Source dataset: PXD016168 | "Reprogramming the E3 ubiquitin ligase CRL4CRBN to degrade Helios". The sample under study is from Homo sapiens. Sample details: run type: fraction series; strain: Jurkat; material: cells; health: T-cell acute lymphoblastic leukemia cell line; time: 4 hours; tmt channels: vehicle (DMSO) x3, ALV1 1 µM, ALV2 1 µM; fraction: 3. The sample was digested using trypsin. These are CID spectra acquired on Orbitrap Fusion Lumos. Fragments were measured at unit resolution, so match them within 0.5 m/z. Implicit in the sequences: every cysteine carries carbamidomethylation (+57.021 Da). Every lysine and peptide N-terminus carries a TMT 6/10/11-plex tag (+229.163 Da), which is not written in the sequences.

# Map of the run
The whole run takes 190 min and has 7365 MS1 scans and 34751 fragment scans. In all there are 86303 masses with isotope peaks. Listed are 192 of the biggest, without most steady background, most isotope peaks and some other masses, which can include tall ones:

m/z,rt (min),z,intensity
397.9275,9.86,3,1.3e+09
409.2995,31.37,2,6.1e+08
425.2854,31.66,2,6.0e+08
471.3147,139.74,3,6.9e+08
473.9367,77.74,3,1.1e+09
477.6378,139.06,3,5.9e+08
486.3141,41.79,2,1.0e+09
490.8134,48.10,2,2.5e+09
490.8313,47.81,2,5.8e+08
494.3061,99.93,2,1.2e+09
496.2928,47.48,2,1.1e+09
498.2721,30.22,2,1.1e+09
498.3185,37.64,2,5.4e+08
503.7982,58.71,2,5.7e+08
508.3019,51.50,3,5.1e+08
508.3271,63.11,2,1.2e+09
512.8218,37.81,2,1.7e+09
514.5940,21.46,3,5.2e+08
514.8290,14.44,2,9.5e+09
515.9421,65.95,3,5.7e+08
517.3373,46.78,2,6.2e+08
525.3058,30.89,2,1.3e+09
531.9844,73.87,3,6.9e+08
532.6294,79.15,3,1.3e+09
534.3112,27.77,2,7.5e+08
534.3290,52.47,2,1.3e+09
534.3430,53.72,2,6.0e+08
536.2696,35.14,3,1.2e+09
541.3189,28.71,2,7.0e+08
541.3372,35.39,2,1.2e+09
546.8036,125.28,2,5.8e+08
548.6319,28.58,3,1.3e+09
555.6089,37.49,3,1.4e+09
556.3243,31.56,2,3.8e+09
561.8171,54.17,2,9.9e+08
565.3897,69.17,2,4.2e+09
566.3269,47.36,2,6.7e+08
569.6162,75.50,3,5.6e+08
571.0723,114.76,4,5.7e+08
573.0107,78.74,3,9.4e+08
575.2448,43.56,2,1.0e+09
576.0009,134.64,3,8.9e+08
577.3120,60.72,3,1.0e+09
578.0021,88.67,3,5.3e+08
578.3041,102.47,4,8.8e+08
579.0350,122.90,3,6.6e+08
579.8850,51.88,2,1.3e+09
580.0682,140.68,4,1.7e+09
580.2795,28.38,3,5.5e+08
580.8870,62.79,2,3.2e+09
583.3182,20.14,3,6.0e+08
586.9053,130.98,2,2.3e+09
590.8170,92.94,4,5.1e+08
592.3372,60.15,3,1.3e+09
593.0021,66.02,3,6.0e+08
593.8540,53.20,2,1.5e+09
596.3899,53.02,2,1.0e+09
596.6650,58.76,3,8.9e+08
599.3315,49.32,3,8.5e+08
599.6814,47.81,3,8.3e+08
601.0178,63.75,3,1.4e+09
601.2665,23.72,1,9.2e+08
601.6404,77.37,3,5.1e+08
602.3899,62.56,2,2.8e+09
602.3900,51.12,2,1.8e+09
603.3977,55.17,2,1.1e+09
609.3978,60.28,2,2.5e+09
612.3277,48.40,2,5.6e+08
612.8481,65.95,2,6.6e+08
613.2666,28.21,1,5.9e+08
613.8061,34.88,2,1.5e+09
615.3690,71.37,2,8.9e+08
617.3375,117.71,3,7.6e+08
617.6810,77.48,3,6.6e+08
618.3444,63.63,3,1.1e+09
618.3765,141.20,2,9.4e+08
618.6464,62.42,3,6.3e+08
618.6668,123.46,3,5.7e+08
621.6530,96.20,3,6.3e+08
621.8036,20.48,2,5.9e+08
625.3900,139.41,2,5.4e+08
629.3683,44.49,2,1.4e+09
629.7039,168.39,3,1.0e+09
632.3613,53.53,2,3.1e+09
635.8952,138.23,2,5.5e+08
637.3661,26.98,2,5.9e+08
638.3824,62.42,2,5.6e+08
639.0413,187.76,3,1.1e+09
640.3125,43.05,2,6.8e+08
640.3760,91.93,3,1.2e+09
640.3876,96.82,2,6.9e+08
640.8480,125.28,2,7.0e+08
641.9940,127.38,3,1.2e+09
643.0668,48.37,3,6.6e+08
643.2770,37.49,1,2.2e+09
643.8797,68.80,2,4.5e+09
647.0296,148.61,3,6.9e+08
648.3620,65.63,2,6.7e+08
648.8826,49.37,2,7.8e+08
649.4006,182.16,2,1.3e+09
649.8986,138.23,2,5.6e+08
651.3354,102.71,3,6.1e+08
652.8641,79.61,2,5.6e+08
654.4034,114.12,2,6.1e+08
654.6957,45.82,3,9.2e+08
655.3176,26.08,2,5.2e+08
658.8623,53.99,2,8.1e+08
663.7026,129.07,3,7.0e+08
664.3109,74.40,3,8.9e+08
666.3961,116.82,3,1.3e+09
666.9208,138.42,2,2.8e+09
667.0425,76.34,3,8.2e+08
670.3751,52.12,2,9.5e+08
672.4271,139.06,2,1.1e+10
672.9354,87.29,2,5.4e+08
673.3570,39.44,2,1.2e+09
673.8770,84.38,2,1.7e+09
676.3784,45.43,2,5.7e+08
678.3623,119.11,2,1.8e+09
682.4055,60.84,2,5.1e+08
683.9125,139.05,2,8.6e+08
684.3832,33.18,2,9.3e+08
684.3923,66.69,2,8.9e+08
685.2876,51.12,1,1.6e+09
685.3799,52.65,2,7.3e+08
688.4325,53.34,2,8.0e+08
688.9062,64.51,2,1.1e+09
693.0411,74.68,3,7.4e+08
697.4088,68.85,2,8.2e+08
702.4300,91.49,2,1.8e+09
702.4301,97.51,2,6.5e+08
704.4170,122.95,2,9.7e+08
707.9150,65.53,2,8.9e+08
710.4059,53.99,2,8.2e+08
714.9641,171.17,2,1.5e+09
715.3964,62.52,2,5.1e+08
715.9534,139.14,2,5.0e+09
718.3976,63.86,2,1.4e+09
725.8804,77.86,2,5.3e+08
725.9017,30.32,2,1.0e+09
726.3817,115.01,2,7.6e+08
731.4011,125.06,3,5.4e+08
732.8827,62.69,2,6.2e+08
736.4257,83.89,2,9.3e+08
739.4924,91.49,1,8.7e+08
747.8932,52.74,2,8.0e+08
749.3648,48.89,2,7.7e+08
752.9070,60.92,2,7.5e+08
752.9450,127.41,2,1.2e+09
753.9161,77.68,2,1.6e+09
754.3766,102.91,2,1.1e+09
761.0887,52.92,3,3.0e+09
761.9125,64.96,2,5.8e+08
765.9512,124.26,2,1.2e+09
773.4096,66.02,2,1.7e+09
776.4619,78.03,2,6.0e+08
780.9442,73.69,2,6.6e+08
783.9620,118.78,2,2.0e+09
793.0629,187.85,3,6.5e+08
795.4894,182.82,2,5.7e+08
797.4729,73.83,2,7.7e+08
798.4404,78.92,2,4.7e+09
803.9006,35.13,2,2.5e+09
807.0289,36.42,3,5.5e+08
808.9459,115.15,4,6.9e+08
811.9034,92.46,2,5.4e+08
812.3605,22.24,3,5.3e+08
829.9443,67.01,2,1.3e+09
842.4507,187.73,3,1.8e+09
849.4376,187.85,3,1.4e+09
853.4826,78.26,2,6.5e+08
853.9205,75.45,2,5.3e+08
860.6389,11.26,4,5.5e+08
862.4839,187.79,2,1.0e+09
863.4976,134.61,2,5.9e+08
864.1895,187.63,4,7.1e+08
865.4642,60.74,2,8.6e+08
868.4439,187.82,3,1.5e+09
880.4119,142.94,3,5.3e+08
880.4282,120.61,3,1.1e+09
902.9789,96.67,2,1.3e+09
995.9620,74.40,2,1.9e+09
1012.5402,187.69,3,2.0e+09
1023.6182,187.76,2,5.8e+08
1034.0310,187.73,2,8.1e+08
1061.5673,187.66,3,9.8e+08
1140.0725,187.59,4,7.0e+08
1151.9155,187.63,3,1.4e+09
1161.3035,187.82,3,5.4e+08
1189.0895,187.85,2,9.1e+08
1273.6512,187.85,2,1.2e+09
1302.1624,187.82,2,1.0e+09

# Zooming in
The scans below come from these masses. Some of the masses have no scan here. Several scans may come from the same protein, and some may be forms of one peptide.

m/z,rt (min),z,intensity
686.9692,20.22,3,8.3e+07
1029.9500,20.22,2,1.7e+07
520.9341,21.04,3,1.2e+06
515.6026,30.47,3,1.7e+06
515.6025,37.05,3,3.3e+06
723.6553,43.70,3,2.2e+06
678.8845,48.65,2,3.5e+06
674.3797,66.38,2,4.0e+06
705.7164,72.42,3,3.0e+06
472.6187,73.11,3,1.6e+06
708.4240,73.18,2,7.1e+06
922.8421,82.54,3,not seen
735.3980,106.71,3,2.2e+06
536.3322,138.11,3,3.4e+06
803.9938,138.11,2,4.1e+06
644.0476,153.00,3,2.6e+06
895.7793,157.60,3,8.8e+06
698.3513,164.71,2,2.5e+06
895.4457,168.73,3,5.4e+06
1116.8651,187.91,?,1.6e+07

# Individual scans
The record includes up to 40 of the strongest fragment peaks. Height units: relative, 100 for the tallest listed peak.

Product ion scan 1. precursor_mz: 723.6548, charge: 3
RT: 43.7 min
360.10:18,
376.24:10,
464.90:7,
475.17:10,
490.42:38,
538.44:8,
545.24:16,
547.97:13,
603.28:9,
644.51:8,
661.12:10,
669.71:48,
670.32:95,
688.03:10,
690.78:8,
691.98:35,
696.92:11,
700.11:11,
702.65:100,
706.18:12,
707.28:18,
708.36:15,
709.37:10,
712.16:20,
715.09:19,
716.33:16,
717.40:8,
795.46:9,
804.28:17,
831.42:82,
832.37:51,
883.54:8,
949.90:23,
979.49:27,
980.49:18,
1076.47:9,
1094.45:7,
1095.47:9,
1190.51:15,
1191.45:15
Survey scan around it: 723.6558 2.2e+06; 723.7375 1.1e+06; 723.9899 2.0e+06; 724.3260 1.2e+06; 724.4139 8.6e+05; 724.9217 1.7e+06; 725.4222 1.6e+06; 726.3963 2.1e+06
Peak labels:
545.24,y5+
708.36,y6+ +Y
795.46,y7+ +S
979.49,y9+ +PS
490.42,y9++
1094.45,y10+ +D
547.97,y10++
669.71,y12++ +PM(+15.99)
603.28,b3+ +DEE
831.42,b5+ +LD
464.90,b6++ +P
1190.51,b8+ +M(+15.99)D
644.51,b9++ +P
688.03,b10++ +S
1076.47,y10-H2O+
832.37,b5+ isotope
980.49,y9+ isotope
Putative peptide: DEELDPM(+15.99)DPSSYSDAPR
Posterior probability: 0.99
Next best: none found
Protein: Polyglutamine-binding protein 1 (PQBP1, O60828)

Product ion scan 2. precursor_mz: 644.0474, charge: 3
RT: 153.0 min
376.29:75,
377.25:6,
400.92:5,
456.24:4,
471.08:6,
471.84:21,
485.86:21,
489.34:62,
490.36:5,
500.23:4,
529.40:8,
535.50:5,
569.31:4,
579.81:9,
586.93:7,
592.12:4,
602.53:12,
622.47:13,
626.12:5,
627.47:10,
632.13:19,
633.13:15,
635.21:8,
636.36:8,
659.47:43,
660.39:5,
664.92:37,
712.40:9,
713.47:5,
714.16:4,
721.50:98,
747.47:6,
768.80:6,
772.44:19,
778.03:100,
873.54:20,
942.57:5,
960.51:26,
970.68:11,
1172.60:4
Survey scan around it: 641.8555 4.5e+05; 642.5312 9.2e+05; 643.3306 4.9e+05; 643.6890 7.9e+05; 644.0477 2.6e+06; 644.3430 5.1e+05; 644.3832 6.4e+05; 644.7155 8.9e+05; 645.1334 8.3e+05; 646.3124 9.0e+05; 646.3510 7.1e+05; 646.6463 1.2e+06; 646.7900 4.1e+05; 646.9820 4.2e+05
Peak labels:
376.29,y1+ +K
489.34,y2+ +L
602.53,y3+ +L
659.47,y4+ +G
970.68,y7+ +PDV
485.86,y7++
579.81,y9++ +TS
772.44,b5+
960.51,b7+ +TS
1172.60,b9+ +PD
586.93,b9++
664.92,b11++ +VG
721.50,b12++ +L
778.03,b13++ +L
942.57,b7-H2O+
471.84,b7-H2O++
712.40,b12-H2O++
529.40,b8++ or y8++
627.47,b10-H2O++ or y10-H2O++
873.54,y6+ or b6+
377.25,y1+ isotope
490.36,y2+ isotope
660.39,y4+ isotope
Putative peptide: NSDLLTSPDVGLLK
Posterior probability: 0.99
Next best: none found
Protein: Transcription factor Jun (JUN, P05412)

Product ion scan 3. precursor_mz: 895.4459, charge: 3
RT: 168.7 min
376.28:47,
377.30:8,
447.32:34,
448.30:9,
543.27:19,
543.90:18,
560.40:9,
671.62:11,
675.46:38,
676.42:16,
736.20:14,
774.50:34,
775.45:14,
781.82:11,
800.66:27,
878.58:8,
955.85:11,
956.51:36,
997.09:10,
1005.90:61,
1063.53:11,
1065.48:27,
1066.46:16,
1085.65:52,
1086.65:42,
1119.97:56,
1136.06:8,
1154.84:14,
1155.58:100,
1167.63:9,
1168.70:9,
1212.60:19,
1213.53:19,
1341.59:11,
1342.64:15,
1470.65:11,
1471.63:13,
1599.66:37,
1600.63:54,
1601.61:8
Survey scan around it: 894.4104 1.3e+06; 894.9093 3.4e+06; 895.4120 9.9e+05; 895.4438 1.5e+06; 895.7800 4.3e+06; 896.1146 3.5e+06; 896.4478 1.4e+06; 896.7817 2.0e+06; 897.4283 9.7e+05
Peak labels:
376.28,y1+ +K
447.32,y2+ +A
560.40,y3+ +L
675.46,y4+ +D
774.50,y5+ +V
1085.65,y8+ +PDV
1065.48,b7+
1212.60,b8+ +F
1341.59,b9+ +E
671.62,b9++
1470.65,b10+ +E
1599.66,b11+ +E
800.66,b11++
955.85,b14++ +PDV
1005.90,b15++ +V
1119.97,b17++ +DL
1154.84,b18++ +A
543.27,y8++ or y3-NH3+
377.30,y1+ isotope
448.30,y2+ isotope
676.42,y4+ isotope
775.45,y5+ isotope
1066.46,b7+ isotope
1086.65,y8+ isotope
Putative peptide: NM(+15.99)IENSMFEEEPDVVDLAK
Posterior probability: 0.70
Next best: NMIENSM(+15.99)FEEEPDVVDLAK 0.30
Protein: Leucyl-cystinyl aminopeptidase (LNPEP, Q9UIQ6)

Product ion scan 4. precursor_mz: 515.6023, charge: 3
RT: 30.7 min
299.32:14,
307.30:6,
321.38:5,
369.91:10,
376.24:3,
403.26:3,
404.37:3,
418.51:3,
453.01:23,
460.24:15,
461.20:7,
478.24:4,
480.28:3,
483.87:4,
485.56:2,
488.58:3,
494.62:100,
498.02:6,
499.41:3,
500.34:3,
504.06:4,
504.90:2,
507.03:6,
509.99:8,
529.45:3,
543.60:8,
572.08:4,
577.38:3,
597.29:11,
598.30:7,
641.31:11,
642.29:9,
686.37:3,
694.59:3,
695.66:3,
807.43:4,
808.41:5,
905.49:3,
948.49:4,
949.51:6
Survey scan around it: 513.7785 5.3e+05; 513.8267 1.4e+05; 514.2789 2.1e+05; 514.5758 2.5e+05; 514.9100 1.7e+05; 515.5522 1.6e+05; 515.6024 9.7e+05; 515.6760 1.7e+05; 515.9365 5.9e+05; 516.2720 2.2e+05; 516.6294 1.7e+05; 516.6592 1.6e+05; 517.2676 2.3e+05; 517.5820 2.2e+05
Peak labels:
403.26,y3+ +PMR
460.24,y4+ +G
597.29,y5+ +H
299.32,y5++
807.43,y7+ +PL
453.01,y8++ +P
478.24,b2+ +M(+15.99)T
641.31,b3+ +Y
369.91,b4++ +P
948.49,b6+ +PL
543.60,b7++ +H
Putative peptide: M(+15.99)TYPPLHGPMR
Posterior probability: 0.99
Next best: none found
Protein: Protein PRRC2C (PRRC2C, Q9Y520)

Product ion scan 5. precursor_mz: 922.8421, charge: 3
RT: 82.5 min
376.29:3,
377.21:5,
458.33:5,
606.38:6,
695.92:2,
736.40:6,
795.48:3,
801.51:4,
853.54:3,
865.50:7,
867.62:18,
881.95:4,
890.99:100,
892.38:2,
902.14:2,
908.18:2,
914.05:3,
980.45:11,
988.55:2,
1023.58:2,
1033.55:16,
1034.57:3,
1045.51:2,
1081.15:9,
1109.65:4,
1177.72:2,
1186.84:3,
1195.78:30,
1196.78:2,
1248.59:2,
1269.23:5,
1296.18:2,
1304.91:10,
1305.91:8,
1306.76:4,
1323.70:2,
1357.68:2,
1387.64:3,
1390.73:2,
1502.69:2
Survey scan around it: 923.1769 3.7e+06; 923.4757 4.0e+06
Peak labels:
376.29,y1+ +K
606.38,y3+ +TE
1033.55,y7+
695.92,y8++ +K
795.48,y10++ +AQ
736.40,y16+++
1195.78,y18++ +PS
377.21,b1+ +F
892.38,b6+
1177.72,b9+ +ATL
1248.59,b10+ +A
867.62,b12++ +QK
1081.15,b16++
980.45,y14-NH3++
1186.84,y18-H2O++
1034.57,y7+ isotope
Putative peptide: FPSTETATLAQKPSQDTEK
Posterior probability: 0.99
Next best: none found
Protein: Protein PRRC2C (PRRC2C, Q9Y520)

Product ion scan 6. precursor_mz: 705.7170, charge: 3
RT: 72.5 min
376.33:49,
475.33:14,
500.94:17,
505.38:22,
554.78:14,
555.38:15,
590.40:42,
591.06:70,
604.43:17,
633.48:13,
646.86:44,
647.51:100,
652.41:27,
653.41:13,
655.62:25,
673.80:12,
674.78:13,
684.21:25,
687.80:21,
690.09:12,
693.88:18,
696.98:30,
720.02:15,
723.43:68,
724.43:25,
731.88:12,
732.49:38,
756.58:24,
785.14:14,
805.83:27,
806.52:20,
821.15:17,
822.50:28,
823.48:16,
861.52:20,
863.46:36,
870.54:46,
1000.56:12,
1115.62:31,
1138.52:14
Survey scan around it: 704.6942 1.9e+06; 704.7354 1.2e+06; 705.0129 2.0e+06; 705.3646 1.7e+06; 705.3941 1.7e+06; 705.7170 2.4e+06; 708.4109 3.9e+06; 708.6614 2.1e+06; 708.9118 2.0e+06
Peak labels:
376.33,y1+ +K
475.33,y2+ +V
604.43,y3+ +E
806.52,y5+ +SD
863.46,y6+ +G
1000.56,y7+ +H
655.62,b11++
756.58,b13++ +SD
821.15,b14++ +E
870.54,b15++ +V
690.09,b12-H2O++
861.52,b15-H2O++
500.94,b8++ or y7++
1115.62,y8+ or b9+
Putative peptide: EALLSSAVDHGSDEVK
Posterior probability: 0.90
Next best: none found
Protein: T-complex protein 1 subunit beta (CCT2, P78371)

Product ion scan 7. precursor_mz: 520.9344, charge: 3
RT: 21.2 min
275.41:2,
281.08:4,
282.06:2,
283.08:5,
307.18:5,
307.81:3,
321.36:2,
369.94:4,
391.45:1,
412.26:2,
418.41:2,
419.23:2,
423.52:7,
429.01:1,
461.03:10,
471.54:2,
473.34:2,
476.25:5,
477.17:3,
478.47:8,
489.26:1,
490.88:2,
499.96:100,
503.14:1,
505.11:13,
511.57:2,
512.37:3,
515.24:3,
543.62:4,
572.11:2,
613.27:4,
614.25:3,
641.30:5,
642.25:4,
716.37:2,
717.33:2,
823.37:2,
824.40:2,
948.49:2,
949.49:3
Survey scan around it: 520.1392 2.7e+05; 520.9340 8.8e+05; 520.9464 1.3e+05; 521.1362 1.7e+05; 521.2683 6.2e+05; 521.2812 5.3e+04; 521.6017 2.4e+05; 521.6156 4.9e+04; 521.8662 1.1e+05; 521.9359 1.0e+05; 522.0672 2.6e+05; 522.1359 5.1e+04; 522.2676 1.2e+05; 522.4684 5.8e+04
Compared with scan 4, the neutral mass is about 16.00 Da heavier. The peaks in common include scan 4's b2+, b3+, b6+ and b7++. Moved by the same mass, divided by the ion's charge: scan 4's y4+ to 476.25, y5++ to 307.18, y8++ to 461.03.
Peak labels:
476.25,y4+
307.18,y5++ +H
461.03,y8++ +PPL
478.47,b2+ +M(+15.99)T
641.30,b3+ +Y
948.49,b6+ +PPL
543.62,b7++ +H
572.11,b8++ +G
Putative peptide: M(+15.99)TYPPLHGPM(+15.99)R
Posterior probability: 0.99
Next best: none found
Protein: Protein PRRC2C (PRRC2C, Q9Y520)

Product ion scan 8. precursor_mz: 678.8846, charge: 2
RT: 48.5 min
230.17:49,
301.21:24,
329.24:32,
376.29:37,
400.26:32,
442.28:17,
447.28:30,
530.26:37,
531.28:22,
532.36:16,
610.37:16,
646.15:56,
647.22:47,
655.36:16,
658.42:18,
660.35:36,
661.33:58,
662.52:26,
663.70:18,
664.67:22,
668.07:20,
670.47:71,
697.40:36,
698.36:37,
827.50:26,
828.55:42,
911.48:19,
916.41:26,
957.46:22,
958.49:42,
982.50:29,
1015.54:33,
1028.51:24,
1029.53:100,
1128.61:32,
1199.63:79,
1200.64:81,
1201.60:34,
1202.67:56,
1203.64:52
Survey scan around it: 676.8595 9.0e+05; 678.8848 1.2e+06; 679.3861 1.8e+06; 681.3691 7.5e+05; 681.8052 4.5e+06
Peak labels:
376.29,y1+ +K
447.28,y2+ +A
610.37,y3+ +Y
697.40,y4+ +S
957.46,y6+ +ME
1028.51,y7+ +A
329.24,b1+ +V
400.26,b2+ +A
531.28,b3+ +M
660.35,b4+ +E
301.21,a1+
Putative peptide: VAMESYAK
Posterior probability: 0.99
Next best: none found
Protein: T-complex protein 1 subunit beta (CCT2, P78371)

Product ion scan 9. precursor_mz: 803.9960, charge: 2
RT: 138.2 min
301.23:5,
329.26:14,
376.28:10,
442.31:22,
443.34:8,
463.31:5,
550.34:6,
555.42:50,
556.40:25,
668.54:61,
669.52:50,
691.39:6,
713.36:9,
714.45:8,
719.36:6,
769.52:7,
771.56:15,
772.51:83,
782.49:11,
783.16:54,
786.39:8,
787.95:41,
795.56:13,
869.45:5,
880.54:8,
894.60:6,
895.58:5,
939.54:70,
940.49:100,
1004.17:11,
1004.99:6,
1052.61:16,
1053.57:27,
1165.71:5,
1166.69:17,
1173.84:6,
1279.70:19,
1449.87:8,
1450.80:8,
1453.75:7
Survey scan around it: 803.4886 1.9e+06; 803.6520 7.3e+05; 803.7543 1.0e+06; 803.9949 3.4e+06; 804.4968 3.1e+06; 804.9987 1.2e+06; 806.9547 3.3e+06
Peak labels:
376.28,y1+ +K
463.31,y2+ +S
550.34,y3+ +S
713.36,y4+ +Y
939.54,y6+ +PE
1052.61,y7+ +L
1165.71,y8+ +L
329.26,b1+ +V
442.31,b2+ +L
555.42,b3+ +L
668.54,b4+ +L
894.60,b6+ +PE
301.23,a1+
443.34,b2+ isotope
Putative peptide: VLLLPEYSSK
Posterior probability: 0.99
Next best: none found
Protein: Ubiquitin-protein ligase E3A (UBE3A, Q05086)

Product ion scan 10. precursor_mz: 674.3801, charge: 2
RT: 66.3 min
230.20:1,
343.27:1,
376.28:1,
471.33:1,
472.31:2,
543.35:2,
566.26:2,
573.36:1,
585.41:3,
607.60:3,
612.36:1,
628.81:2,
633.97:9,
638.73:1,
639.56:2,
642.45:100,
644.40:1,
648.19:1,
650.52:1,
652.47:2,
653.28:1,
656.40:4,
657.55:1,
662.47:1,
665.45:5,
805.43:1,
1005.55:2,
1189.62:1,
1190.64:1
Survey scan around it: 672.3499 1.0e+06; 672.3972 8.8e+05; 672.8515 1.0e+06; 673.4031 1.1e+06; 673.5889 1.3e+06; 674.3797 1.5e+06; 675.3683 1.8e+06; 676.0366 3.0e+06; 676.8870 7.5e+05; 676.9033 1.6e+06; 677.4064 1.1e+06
Peak labels:
665.45,parent-H2O++
Putative peptide: LAEEM(+15.99)LGLAR
Posterior probability: 0.60
Next best: none found
Protein: Vesicle transport protein USE1 (USE1, Q9NZ43), if the peptide is right

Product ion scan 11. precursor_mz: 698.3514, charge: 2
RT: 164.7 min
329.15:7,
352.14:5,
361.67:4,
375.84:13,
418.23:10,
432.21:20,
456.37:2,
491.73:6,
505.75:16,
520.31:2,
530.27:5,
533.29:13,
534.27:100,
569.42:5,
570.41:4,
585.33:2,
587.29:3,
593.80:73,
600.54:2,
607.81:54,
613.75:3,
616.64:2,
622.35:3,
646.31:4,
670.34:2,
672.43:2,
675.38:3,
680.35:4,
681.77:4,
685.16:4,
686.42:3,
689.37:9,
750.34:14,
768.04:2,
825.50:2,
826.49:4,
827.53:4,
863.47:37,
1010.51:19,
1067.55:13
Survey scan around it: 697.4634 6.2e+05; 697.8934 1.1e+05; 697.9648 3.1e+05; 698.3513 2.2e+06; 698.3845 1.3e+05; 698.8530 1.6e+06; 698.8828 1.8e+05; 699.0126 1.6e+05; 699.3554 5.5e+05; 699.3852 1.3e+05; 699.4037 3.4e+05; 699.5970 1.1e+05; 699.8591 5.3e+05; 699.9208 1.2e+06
Peak labels:
329.15,y2+ +FY
533.29,y4+ +FG
646.31,y5+ +I
530.27,b2+ +YH
587.29,b3+ +G
750.34,b4+ +Y
375.84,b4++
863.47,b5+ +I
432.21,b5++
1010.51,b6+ +F
505.75,b6++
1067.55,b7+ +G
534.27,b7++
607.81,b8++ +F
569.42,b3-H2O+
689.37,parent-H2O++
Putative peptide: YHGYIFGFY
Posterior probability: 0.99
Next best: none found
Protein: Beta-hexosaminidase subunit beta (HEXB, P07686)

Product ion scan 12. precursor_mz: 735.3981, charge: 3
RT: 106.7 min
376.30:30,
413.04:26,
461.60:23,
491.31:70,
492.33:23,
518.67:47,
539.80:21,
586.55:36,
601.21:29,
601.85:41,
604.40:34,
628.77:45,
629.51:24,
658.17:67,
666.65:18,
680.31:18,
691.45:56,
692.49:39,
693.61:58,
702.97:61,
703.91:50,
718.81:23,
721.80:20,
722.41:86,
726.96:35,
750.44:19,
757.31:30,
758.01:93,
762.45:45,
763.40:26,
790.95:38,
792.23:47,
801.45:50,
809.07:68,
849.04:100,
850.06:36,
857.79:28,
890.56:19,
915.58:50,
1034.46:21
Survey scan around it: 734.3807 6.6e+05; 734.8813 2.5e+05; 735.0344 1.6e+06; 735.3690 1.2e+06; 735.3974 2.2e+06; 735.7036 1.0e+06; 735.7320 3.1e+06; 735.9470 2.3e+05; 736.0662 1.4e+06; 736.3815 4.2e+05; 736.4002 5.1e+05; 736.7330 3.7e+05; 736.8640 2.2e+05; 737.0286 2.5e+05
Peak labels:
376.30,y1+ +K
491.31,y2+ +D
604.40,y3+ +L
691.45,y4+ +S
762.45,y5+ +A
890.56,y6+ +Q
586.55,y9++ +PAL
601.21,b9++
658.17,b10++ +L
721.80,b11++ +Q
757.31,b12++ +A
857.79,b14++ +SL
492.33,y2+ isotope
763.40,y5+ isotope
Putative peptide: HYPGDFSPALQASLDK
Posterior probability: 0.99
Next best: none found
Protein: Hemoglobin subunit theta-1 (HBQ1, P09105) (or a close relative)

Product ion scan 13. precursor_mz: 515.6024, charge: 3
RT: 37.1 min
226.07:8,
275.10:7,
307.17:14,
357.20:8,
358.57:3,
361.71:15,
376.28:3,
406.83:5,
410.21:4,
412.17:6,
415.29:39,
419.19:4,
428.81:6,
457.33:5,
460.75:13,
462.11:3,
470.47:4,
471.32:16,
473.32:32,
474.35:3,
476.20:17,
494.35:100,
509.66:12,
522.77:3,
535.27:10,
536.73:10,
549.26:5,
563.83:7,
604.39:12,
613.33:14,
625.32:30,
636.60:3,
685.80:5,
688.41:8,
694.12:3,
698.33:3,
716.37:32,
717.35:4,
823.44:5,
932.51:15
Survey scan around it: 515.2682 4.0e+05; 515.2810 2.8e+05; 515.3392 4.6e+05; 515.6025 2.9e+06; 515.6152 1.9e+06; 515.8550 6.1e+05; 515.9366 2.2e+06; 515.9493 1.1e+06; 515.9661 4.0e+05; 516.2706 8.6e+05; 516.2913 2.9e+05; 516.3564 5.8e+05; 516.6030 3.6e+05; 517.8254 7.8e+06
Against scan 7, this peptide measures about 16.00 Da lighter. Recurring here: that scan's y4+, y5++ and y8++. Moved by the same mass, divided by the ion's charge: scan 7's b3+ to 625.32, b6+ to 932.51, b7++ to 535.27, b8++ to 563.83.
Peak labels:
419.19,y3+ +PM(+15.99)R
476.20,y4+ +G
613.33,y5+ +H
307.17,y5++
823.44,y7+ +PL
412.17,y7++
460.75,y8++ +P
625.32,b3+ +MTY
410.21,b5++ +PP
932.51,b6+ +L
535.27,b7++ +H
563.83,b8++ +G
685.80,b10++ +PM(+15.99)
509.66,parent-H2O+++
Putative peptide: MTYPPLHGPM(+15.99)R
Posterior probability: 0.99
Next best: none found
Protein: Protein PRRC2C (PRRC2C, Q9Y520)

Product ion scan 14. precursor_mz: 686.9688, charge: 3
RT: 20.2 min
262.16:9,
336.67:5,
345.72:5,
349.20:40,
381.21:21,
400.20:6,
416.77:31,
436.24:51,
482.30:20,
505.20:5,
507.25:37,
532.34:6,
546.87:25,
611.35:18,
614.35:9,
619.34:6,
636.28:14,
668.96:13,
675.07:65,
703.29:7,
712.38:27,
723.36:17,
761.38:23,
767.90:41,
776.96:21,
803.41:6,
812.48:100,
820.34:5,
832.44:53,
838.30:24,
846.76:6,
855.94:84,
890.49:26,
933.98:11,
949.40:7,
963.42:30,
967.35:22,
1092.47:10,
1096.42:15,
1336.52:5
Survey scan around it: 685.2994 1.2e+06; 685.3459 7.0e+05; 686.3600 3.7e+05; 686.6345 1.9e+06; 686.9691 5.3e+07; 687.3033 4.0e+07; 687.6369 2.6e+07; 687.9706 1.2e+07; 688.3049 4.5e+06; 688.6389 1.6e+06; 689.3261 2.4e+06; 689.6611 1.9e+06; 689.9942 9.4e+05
Peak labels:
262.16,y2+ +SR
349.20,y3+ +S
436.24,y4+ +S
507.25,y5+ +A
636.28,y6+ +E
723.36,y7+ +S
838.30,y8+ +D
967.35,y9+ +E
1096.42,y10+ +E
614.35,y11++ +M
532.34,b3+ +AAC
619.34,b4+ +S
345.72,b5++ +A
761.38,b6+ +A
381.21,b6++
832.44,b7+ +A
416.77,b7++
963.42,b8+ +M
482.30,b8++
1092.47,b9+ +E
546.87,b9++
611.35,b10++ +E
1336.52,b11+ +D
668.96,b11++
776.96,b13++ +SE
812.48,b14++ +A
855.94,b15++ +S
820.34,y8-H2O+
949.40,y9-H2O+
703.29,b12-H2O++
767.90,b13-H2O++
803.41,b14-H2O++
846.76,b15-H2O++
890.49,b16-H2O++
933.98,b17-H2O++
Putative peptide: AACSAAAMEEDSEASSSR
Posterior probability: 0.99
Next best: none found
Protein: Ubiquitin-protein ligase E3A (UBE3A, Q05086)

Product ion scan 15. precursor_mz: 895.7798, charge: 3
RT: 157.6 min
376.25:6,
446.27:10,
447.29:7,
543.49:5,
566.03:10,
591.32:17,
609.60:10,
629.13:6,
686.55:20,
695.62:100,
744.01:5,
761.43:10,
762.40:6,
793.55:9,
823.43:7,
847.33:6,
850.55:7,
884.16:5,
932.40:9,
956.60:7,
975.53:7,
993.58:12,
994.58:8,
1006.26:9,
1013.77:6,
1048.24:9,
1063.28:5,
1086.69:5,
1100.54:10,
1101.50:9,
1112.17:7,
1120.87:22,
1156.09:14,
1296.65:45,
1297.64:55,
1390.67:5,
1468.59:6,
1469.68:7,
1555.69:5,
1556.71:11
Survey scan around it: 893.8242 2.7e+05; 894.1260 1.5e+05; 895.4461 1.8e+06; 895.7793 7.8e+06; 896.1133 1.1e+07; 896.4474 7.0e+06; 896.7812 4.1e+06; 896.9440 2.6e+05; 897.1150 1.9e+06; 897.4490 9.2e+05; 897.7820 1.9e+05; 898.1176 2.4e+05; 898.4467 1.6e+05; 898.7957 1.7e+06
Peak labels:
376.25,y1+ +K
847.33,b5+
1063.28,b16++
Putative peptide: NM(+15.99)IENSMFEEEPDVVDLAK at M+1
Posterior probability: 0.35
Next best: NMIENSM(+15.99)FEEEPDVVDLAK at M+1 0.15
Protein: Leucyl-cystinyl aminopeptidase (LNPEP, Q9UIQ6), if the peptide is right

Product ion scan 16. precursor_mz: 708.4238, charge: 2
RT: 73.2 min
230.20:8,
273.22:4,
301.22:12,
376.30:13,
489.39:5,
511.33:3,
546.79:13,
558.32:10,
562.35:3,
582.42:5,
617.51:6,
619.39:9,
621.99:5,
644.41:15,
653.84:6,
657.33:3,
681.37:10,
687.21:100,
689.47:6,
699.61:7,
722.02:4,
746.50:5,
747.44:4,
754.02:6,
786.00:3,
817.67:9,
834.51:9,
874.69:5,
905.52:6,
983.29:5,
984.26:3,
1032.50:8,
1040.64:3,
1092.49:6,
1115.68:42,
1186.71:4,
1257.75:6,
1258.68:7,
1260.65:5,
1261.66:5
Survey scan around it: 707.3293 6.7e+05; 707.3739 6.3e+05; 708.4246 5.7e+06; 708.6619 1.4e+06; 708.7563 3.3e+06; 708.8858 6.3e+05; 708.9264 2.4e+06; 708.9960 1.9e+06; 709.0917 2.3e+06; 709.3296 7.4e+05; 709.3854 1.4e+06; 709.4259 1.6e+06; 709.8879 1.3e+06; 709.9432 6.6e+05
Peak labels:
376.30,y1+ +K
562.35,y2+ +W
619.39,y3+ +G
834.51,y5+ +SQ
905.52,y6+ +A
1115.68,y8+ +PL
558.32,y8++
301.22,b1+ +A
511.33,b3+ +PL
582.42,b4+ +A
1040.64,b8+
273.22,a1+
699.61,parent-H2O++
Putative peptide: APLASQGWK
Posterior probability: 0.99
Next best: none found
Protein: Probable ATP-dependent RNA helicase DDX28 (DDX28, Q9NUL7)

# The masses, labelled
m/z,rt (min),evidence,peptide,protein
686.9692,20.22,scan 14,AACSAAAMEEDSEASSSR,UBE3A
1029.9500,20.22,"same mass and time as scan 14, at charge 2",AACSAAAMEEDSEASSSR,UBE3A
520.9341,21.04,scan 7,M(+15.99)TYPPLHGPM(+15.99)R,PRRC2C
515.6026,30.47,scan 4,M(+15.99)TYPPLHGPMR,PRRC2C
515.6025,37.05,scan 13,MTYPPLHGPM(+15.99)R,PRRC2C
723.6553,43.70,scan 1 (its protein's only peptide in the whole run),DEELDPM(+15.99)DPSSYSDAPR,PQBP1 (rests on one peptide)
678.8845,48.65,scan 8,VAMESYAK,CCT2
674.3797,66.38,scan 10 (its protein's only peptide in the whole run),LAEEM(+15.99)LGLAR (uncertain),"USE1, if the peptide is right (rests on one peptide)"
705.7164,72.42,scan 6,EALLSSAVDHGSDEVK,CCT2
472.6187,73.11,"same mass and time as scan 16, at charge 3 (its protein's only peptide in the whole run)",APLASQGWK,DDX28 (rests on one peptide)
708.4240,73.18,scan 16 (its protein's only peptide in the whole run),APLASQGWK,DDX28 (rests on one peptide)
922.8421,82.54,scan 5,FPSTETATLAQKPSQDTEK,PRRC2C
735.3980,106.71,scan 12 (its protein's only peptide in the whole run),HYPGDFSPALQASLDK,HBQ1 (or a close relative) (rests on one peptide)
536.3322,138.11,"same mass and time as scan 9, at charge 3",VLLLPEYSSK,UBE3A
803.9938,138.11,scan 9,VLLLPEYSSK,UBE3A
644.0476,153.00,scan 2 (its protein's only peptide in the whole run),NSDLLTSPDVGLLK,JUN (rests on one peptide)
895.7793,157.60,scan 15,NM(+15.99)IENSMFEEEPDVVDLAK at M+1 (only a guess),"LNPEP, if the peptide is right"
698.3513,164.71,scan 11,YHGYIFGFY,HEXB
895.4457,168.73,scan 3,NM(+15.99)IENSMFEEEPDVVDLAK (site uncertain),LNPEP
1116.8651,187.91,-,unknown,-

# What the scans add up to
- Scans 4, 5, 7 and 13: 2 peptides of Protein PRRC2C (PRRC2C, Q9Y520). These scans cover residues 256-266 and 1087-1105 of its 2896 residues.
- Scans 6 and 8: 2 peptides of T-complex protein 1 subunit beta (CCT2, P78371). These scans cover residues 139-154 and 434-441 of its 535 residues.
- Scans 9 and 14: 2 peptides of Ubiquitin-protein ligase E3A (UBE3A, Q05086). These scans cover residues 196-213 and 846-855 of its 875 residues.